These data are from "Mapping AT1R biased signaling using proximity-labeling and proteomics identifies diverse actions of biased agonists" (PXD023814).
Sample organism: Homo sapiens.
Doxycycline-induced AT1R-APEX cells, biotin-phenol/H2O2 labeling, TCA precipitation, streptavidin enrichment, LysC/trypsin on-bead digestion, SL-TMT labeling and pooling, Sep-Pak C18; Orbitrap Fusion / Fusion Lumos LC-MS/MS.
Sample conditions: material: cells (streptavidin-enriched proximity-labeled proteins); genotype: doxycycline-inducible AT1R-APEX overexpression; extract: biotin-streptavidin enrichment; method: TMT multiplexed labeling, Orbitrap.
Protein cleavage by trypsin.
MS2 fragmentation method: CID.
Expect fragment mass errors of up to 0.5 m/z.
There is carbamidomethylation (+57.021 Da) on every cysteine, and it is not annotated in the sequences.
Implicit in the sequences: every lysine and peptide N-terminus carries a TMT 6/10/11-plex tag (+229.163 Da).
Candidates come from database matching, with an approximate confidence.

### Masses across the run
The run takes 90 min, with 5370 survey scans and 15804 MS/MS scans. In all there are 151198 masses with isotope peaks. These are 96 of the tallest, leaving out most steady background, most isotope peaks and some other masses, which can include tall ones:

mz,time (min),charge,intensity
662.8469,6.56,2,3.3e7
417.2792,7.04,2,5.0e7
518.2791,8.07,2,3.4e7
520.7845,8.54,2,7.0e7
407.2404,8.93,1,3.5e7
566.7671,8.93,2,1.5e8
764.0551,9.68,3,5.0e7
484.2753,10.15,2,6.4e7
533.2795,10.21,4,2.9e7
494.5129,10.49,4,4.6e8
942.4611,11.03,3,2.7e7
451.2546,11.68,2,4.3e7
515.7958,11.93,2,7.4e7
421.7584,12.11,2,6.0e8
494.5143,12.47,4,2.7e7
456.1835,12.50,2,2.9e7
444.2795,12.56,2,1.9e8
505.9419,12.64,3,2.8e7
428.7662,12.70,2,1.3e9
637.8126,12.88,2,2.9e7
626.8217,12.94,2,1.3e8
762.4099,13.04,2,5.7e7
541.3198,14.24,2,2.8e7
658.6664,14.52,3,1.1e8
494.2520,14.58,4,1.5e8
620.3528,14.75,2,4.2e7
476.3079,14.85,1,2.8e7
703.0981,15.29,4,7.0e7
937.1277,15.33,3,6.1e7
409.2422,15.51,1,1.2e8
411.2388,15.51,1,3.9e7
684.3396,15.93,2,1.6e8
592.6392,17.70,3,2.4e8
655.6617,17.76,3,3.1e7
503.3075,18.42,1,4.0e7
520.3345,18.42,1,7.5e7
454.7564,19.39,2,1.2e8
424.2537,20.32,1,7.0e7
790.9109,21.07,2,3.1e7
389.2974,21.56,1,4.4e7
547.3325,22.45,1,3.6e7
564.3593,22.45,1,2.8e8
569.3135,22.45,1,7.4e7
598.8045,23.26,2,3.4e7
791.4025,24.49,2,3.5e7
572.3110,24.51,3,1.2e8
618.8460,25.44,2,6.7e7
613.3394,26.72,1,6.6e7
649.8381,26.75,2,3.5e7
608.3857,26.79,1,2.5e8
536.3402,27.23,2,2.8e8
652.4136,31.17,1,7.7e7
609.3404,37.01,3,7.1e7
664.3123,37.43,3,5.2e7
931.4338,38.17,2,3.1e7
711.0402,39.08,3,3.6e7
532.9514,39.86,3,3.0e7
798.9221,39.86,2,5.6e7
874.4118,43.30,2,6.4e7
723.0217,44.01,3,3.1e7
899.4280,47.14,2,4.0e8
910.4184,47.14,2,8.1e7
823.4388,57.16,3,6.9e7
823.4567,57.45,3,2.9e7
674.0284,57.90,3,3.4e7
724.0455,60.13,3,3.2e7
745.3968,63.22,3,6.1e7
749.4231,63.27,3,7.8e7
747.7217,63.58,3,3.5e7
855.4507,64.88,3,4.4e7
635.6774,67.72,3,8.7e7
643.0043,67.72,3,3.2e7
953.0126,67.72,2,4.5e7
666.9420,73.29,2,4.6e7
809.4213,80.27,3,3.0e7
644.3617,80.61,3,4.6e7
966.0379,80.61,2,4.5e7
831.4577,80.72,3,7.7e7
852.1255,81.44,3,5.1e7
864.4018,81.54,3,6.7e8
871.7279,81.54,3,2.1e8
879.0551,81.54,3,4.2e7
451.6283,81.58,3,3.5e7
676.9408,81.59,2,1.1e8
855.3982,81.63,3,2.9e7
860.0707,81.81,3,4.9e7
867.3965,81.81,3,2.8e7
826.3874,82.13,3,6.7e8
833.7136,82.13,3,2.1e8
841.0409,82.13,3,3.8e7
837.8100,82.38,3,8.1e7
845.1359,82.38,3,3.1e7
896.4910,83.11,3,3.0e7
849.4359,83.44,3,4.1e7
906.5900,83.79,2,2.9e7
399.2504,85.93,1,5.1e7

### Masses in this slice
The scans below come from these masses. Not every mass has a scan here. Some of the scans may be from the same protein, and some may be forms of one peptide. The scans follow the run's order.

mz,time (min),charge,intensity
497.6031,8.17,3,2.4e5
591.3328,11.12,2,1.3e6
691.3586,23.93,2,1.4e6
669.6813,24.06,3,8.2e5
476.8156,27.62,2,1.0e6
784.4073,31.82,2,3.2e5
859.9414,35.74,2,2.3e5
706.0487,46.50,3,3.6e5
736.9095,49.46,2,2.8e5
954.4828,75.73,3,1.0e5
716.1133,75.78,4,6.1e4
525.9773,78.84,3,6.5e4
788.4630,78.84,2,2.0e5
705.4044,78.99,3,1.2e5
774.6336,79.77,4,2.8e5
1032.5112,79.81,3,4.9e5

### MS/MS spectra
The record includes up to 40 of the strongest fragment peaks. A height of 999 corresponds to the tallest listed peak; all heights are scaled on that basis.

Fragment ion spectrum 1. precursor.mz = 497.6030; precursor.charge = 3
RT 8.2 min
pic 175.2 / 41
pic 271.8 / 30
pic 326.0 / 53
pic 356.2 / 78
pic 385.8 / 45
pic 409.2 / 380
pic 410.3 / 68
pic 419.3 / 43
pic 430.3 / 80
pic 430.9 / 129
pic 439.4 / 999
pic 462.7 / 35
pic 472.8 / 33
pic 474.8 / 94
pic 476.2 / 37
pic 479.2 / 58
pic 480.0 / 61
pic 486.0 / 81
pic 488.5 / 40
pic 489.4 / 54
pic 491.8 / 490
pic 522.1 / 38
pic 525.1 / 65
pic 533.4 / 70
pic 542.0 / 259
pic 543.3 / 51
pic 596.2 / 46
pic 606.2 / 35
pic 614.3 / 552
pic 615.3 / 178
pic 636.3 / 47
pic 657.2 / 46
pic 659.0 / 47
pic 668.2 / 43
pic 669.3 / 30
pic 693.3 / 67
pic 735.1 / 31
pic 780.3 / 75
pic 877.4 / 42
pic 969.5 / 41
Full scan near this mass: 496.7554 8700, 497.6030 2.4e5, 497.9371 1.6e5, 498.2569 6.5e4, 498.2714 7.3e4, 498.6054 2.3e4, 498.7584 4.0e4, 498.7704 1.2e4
Candidates, best first:
1. EPSAPSGNLPHR: almost certain
Interpreted peaks: [(175.2, "y1"), (409.2, "y3"), (522.1, "y4"), (636.3, "y5"), (877.4, "y8"), (439.4, "y8(2+)"), (474.8, "y9(2+)"), (543.3, "b3"), (614.3, "b4"), (969.5, "b8"), (542.0, "b9(2+)"), (659.0, "b11(2+)"), (430.9, "y8-NH3(2+)"), (596.2, "b4-H2O"), (476.2, "b8-H2O(2+)"), (491.8, "precursor-H2O(3+)"), (410.3, "y3 iso1"), (615.3, "b4 iso1")]

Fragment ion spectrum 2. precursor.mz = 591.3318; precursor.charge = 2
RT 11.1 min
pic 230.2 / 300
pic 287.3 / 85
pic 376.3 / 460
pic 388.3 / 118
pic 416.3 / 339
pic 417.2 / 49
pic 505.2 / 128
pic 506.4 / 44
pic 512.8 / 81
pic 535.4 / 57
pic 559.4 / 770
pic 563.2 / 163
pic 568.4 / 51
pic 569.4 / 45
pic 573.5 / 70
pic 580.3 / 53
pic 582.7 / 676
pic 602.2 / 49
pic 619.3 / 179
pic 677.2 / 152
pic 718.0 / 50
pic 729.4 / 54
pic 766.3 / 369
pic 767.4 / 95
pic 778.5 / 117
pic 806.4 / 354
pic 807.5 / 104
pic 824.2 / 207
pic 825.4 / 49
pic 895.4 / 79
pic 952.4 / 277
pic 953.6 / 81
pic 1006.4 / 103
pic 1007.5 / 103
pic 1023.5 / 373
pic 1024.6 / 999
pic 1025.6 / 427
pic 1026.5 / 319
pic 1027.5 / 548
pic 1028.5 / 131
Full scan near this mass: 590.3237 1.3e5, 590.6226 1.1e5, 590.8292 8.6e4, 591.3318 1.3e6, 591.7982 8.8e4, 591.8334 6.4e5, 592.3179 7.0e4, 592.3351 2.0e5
Candidates, best first: no confident match

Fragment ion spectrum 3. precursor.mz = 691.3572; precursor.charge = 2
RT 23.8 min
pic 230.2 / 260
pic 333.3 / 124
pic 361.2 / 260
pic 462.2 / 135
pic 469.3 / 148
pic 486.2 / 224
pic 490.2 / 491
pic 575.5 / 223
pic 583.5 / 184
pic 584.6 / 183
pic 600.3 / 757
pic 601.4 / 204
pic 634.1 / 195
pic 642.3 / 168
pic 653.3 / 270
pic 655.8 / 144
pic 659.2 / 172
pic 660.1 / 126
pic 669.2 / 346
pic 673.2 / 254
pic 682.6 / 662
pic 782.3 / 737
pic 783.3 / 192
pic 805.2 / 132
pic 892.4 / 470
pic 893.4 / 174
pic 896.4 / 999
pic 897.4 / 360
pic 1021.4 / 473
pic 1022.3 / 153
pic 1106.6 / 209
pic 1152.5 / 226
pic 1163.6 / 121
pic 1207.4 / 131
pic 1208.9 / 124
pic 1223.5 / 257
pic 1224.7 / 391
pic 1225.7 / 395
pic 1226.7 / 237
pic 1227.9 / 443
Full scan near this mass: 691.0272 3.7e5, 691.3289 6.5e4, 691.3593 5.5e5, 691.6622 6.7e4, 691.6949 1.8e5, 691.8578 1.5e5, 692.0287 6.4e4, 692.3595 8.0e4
Candidates, best first:
1. MEYENPITR: almost certain
Interpreted peaks: [(486.2, "y4"), (600.3, "y5"), (892.4, "y7"), (1021.4, "y8"), (361.2, "b1"), (490.2, "b2"), (653.3, "b3"), (782.3, "b4"), (896.4, "b5"), (1106.6, "b7"), (1207.4, "b8"), (469.3, "y4-NH3"), (333.3, "a1"), (462.2, "a2"), (682.6, "precursor-H2O(2+)"), (601.4, "y5 iso1"), (783.3, "b4 iso1"), (893.4, "y7 iso1"), (897.4, "b5 iso1"), (1022.3, "y8 iso1")]

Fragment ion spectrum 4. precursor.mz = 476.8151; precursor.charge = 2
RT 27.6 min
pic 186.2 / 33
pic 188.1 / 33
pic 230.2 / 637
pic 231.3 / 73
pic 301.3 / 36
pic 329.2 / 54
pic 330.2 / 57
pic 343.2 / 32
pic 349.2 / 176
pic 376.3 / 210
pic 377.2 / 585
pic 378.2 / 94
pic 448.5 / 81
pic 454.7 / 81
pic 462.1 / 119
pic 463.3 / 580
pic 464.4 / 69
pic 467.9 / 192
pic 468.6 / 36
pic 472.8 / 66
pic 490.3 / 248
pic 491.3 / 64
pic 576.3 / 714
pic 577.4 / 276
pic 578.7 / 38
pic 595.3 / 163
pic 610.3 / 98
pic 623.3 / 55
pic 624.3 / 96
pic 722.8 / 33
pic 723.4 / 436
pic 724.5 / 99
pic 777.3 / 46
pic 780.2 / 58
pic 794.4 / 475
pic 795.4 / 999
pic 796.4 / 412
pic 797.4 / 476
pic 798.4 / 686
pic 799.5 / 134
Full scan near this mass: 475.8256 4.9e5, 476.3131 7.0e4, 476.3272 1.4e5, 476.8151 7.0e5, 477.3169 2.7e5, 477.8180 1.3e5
Candidates, best first: unknown

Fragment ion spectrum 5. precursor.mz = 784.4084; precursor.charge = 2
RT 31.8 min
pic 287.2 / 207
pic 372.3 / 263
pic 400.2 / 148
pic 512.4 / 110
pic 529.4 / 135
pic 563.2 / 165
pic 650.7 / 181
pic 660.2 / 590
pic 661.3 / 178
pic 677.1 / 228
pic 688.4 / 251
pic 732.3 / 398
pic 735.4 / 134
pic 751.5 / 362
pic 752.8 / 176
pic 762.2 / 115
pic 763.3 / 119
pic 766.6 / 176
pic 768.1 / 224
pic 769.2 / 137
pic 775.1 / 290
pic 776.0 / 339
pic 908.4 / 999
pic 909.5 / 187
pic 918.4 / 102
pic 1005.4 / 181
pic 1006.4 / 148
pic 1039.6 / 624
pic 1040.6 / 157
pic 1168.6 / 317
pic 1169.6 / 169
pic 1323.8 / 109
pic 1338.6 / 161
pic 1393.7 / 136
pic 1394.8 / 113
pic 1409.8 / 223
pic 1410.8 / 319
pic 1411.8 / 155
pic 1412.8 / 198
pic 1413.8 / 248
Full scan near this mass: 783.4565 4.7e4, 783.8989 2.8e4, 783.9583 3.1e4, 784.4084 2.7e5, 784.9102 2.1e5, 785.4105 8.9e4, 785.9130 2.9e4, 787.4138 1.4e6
Candidates, best first:
1. GIYSEEMPSVAR: almost certain
Interpreted peaks: [(529.4, "y5"), (660.2, "y6"), (918.4, "y8"), (1005.4, "y9"), (1168.6, "y10"), (287.2, "b1"), (400.2, "b2"), (563.2, "b3"), (908.4, "b6"), (1039.6, "b7"), (1393.7, "b11"), (512.4, "y5-NH3"), (372.3, "a2"), (751.5, "a5"), (661.3, "y6 iso1"), (909.5, "b6 iso1"), (1006.4, "y9 iso1"), (1040.6, "b7 iso1"), (1169.6, "y10 iso1"), (1394.8, "b11 iso1")]

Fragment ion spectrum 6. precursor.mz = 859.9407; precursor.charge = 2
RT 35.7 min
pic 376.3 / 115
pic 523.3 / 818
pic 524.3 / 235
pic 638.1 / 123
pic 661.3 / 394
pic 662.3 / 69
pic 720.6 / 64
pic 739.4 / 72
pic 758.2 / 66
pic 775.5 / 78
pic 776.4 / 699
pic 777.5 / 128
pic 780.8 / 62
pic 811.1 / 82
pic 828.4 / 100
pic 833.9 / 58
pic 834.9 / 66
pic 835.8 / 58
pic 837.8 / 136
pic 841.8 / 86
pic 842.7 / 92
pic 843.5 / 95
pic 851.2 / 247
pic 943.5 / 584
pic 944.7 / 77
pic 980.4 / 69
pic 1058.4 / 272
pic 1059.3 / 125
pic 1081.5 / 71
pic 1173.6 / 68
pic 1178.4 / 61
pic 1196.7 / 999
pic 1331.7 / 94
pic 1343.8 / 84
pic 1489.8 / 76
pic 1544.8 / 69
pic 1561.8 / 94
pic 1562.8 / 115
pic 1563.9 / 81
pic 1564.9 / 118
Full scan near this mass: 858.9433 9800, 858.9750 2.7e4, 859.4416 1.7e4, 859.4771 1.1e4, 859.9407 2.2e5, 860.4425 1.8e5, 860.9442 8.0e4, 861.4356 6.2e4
Candidates, best first:
1. SAGTDDGFTDFK: almost certain
Interpreted peaks: [(376.3, "y1"), (523.3, "y2"), (739.4, "y4"), (943.5, "y6"), (1058.4, "y7"), (1173.6, "y8"), (1331.7, "y10"), (661.3, "b5"), (776.4, "b6"), (980.4, "b8"), (1081.5, "b9"), (1196.7, "b10"), (1343.8, "b11"), (758.2, "b6-H2O"), (1178.4, "b10-H2O"), (638.1, "y3 or y9(2+)"), (851.2, "precursor-H2O(2+)"), (524.3, "y2 iso1"), (662.3, "b5 iso1"), (777.5, "b6 iso1"), (1059.3, "y7 iso1")]

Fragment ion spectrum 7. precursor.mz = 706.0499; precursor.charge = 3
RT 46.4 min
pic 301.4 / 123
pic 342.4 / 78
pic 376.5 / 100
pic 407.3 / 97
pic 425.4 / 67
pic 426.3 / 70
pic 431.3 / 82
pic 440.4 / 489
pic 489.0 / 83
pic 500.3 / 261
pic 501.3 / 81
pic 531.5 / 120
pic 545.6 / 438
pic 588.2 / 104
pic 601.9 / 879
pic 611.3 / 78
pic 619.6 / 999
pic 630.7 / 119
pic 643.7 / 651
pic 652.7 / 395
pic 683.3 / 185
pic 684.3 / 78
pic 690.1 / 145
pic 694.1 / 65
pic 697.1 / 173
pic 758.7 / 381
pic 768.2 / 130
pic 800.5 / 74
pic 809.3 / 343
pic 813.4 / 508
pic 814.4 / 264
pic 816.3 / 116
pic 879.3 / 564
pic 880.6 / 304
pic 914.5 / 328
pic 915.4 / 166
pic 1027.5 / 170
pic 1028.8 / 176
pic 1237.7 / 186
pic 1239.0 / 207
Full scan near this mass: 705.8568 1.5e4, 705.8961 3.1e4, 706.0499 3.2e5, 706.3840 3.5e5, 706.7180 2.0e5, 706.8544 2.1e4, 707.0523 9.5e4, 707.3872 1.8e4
Candidates, best first:
1. DNHSPVPIITPTDPIDR: highly likely
Interpreted peaks: [(500.3, "y4"), (813.4, "y7"), (407.3, "y7(2+)"), (914.5, "y8"), (1027.5, "y9"), (1237.7, "y11"), (619.6, "y11(2+)"), (683.3, "b4"), (342.4, "b4(2+)"), (879.3, "b6"), (440.4, "b6(2+)"), (489.0, "b7(2+)"), (545.6, "b8(2+)"), (601.9, "b9(2+)"), (652.7, "b10(2+)"), (809.3, "b13(2+)"), (611.3, "y11-NH3(2+)"), (431.3, "a2 or b6-H2O(2+)"), (501.3, "y4 iso1"), (684.3, "b4 iso1"), (814.4, "y7 iso1"), (915.4, "y8 iso1")]

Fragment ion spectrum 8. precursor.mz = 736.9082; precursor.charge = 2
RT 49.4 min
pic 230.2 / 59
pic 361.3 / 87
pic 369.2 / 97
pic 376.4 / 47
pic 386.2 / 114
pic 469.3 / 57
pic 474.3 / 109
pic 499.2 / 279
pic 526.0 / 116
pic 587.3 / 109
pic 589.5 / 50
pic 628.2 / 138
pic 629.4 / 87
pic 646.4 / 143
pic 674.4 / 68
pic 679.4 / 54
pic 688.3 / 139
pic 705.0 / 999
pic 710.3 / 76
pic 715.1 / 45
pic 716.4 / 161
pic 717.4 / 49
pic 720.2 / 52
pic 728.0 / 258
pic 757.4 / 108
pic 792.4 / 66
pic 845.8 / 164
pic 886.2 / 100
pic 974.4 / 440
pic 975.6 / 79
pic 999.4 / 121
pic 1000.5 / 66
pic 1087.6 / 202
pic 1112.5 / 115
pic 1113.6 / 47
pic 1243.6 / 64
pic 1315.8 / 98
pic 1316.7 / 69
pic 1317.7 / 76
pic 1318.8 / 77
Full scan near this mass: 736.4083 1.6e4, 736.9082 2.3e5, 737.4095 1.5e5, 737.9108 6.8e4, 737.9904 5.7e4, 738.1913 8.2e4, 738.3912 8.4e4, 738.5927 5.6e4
Candidates, best first:
1. MLLEEEIPGGR: almost certain
Interpreted peaks: [(386.2, "y4"), (499.2, "y5"), (628.2, "y6"), (757.4, "y7"), (886.2, "y8"), (999.4, "y9"), (1112.5, "y10"), (361.3, "b1"), (474.3, "b2"), (587.3, "b3"), (716.4, "b4"), (974.4, "b6"), (1087.6, "b7"), (369.2, "y4-NH3"), (688.3, "a4"), (728.0, "precursor-H2O(2+)"), (717.4, "b4 iso1"), (975.6, "b6 iso1"), (1000.5, "y9 iso1"), (1113.6, "y10 iso1")]

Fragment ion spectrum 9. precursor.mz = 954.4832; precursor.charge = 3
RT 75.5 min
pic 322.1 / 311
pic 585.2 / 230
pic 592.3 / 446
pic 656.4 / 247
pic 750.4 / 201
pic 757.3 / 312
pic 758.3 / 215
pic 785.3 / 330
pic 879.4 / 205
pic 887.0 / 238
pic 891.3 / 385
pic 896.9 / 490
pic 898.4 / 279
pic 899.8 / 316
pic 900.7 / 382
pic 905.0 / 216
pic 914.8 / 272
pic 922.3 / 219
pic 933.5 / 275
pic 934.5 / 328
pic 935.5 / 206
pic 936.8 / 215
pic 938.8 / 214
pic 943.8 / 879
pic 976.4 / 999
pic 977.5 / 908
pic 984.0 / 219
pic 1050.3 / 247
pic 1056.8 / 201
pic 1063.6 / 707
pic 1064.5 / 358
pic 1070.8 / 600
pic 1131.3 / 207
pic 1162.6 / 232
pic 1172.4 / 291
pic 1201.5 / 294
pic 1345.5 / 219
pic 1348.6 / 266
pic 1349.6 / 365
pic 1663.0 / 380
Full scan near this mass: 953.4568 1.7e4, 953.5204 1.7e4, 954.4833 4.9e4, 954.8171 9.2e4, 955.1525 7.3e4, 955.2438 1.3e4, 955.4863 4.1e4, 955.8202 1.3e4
Candidates, best first:
1. NLQAELGDYDLAEHSPELVSEFR: almost certain
Interpreted peaks: [(322.1, "y2"), (750.4, "y6"), (879.4, "y7"), (976.4, "y8"), (1063.6, "y9"), (757.3, "y13(2+)"), (585.2, "b3"), (656.4, "b4"), (785.3, "b5"), (898.4, "b6"), (1348.6, "b10"), (899.8, "b14(2+)"), (943.8, "b15(2+)"), (1056.8, "b17(2+)"), (1162.6, "b19(2+)"), (934.5, "b15-H2O(2+)"), (1064.5, "y9 iso1")]

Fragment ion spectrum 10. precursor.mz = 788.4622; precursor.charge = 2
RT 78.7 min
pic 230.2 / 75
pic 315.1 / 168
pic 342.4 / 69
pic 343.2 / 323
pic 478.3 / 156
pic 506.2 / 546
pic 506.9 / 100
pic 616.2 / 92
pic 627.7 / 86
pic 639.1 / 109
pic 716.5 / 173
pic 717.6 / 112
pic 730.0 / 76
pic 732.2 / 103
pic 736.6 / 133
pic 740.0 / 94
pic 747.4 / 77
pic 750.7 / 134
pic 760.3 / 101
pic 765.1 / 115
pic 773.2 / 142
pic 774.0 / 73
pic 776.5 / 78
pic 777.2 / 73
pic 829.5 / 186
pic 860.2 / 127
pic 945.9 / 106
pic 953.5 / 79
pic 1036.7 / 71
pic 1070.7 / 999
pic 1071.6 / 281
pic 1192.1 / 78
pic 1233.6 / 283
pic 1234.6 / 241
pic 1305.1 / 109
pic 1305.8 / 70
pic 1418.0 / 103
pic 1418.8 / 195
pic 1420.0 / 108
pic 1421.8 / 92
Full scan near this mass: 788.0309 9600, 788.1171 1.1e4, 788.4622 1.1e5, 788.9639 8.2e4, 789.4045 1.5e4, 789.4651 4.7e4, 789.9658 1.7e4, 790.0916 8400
Candidates, best first:
1. LYPILMSSGLPR: almost certain
Interpreted peaks: [(616.2, "y6"), (747.4, "y7"), (860.2, "y8"), (1070.7, "y10"), (1233.6, "y11"), (343.2, "b1"), (506.2, "b2"), (716.5, "b4"), (829.5, "b5"), (315.1, "a1"), (478.3, "a2"), (1071.6, "y10 iso1"), (1234.6, "y11 iso1")]

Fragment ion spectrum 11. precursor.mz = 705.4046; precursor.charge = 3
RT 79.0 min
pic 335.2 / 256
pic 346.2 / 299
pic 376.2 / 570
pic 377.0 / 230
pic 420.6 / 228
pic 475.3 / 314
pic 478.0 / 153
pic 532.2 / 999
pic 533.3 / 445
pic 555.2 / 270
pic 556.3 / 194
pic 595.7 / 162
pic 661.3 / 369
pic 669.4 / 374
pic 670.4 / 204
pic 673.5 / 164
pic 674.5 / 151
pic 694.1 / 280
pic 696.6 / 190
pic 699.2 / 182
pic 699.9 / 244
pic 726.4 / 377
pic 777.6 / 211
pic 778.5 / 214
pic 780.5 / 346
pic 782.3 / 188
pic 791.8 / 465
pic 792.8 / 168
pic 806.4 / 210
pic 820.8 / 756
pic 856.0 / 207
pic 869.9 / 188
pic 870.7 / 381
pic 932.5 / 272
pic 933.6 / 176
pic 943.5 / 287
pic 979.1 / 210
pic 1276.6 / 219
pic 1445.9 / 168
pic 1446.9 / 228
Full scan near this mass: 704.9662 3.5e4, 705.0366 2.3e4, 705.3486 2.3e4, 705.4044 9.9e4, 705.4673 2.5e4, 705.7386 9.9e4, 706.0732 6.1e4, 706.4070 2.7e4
Candidates, best first:
1. PIDYTILDDIGHGVK: almost certain
Interpreted peaks: [(376.2, "y1"), (475.3, "y2"), (532.2, "y3"), (669.4, "y4"), (335.2, "y4(2+)"), (726.4, "y5"), (478.0, "y7(2+)"), (699.2, "y11(2+)"), (780.5, "y12(2+)"), (555.2, "b3"), (932.5, "b6"), (791.8, "b12(2+)"), (820.8, "b13(2+)"), (869.9, "b14(2+)"), (533.3, "y3 iso1"), (670.4, "y4 iso1"), (933.6, "b6 iso1")]

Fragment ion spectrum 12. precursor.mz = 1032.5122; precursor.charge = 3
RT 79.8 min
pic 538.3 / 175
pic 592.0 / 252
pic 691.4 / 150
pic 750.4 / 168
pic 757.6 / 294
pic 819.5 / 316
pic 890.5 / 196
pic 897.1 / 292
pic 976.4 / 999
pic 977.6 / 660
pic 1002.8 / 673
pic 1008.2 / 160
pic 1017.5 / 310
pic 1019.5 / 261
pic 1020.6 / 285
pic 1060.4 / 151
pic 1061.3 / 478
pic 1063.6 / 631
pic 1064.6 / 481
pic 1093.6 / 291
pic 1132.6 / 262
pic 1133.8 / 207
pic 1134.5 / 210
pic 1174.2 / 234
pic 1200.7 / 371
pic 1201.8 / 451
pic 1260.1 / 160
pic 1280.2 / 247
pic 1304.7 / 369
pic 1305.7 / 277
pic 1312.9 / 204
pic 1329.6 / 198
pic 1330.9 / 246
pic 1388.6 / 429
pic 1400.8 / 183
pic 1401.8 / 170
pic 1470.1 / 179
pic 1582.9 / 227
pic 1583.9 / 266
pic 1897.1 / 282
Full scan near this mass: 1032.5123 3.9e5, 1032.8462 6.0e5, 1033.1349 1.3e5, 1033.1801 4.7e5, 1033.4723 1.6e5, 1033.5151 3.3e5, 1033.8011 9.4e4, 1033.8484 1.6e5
Against scan 9, the neutral mass is about 234.09 Da heavier. Shared peaks include scan 9's y6, y8, y9 and y13(2+). Shifted by that mass, divided by the ion's charge: that scan's b3 to 819.5 (b5 here), b4 to 890.5 (b6 here), b5 to 1019.5 (b7 here), b6 to 1132.6 (b8 here), b15(2+) to 1060.4 (b17(2+) here).
Candidates, best first:
1. AYNLQAELGDYDLAEHSPELVSEFR: almost certain
Interpreted peaks: [(538.3, "y4"), (750.4, "y6"), (976.4, "y8"), (1063.6, "y9"), (1200.7, "y10"), (1329.6, "y11"), (1400.8, "y12"), (757.6, "y13(2+)"), (691.4, "b4"), (819.5, "b5"), (890.5, "b6"), (1019.5, "b7"), (1132.6, "b8"), (1304.7, "b10"), (1017.5, "b16(2+)"), (1060.4, "b17(2+)"), (1008.2, "b16-H2O(2+)"), (977.6, "y8 iso1"), (1064.6, "y9 iso1"), (1133.8, "b8 iso1"), (1305.7, "b10 iso1"), (1401.8, "y12 iso1")]

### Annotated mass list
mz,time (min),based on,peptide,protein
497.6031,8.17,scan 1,EPSAPSGNLPHR,KIAA1549
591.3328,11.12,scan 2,unassigned,-
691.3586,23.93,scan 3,MEYENPITR,ERCC6L
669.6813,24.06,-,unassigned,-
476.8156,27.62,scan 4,unassigned,-
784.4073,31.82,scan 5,GIYSEEMPSVAR,KIAA1549
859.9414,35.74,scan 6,SAGTDDGFTDFK,SYNRG
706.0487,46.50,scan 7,DNHSPVPIITPTDPIDR,ACACB
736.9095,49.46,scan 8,MLLEEEIPGGR,ABI2
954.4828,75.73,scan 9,NLQAELGDYDLAEHSPELVSEFR,EPB41L5
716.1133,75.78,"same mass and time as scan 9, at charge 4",NLQAELGDYDLAEHSPELVSEFR,EPB41L5
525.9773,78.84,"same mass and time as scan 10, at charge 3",LYPILMSSGLPR,SYNRG
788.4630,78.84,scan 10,LYPILMSSGLPR,SYNRG
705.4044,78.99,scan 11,PIDYTILDDIGHGVK,ABI2
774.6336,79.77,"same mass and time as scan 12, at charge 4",AYNLQAELGDYDLAEHSPELVSEFR,EPB41L5
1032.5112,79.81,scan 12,AYNLQAELGDYDLAEHSPELVSEFR,EPB41L5

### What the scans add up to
- Scans 1 and 5: 2 peptides of UPF0606 protein KIAA1549 (KIAA1549, Q9HCM3). These scans cover residues 1798-1809 and 1890-1901 of its 1950 residues.
- Scans 6 and 10: 2 peptides of Synergin gamma (SYNRG, Q9UMZ2). These scans cover residues 321-332 and 563-574 of its 1314 residues.
- Scans 8 and 11: 2 peptides of Abl interactor 2 (ABI2, Q9NYB9). These scans cover residues 6-16 and 140-154 of its 513 residues.
- Scans 9 and 12: 2 peptides of Band 4.1-like protein 5 (EPB41L5, Q9HCM4). These scans cover residues 164-188 of its 733 residues.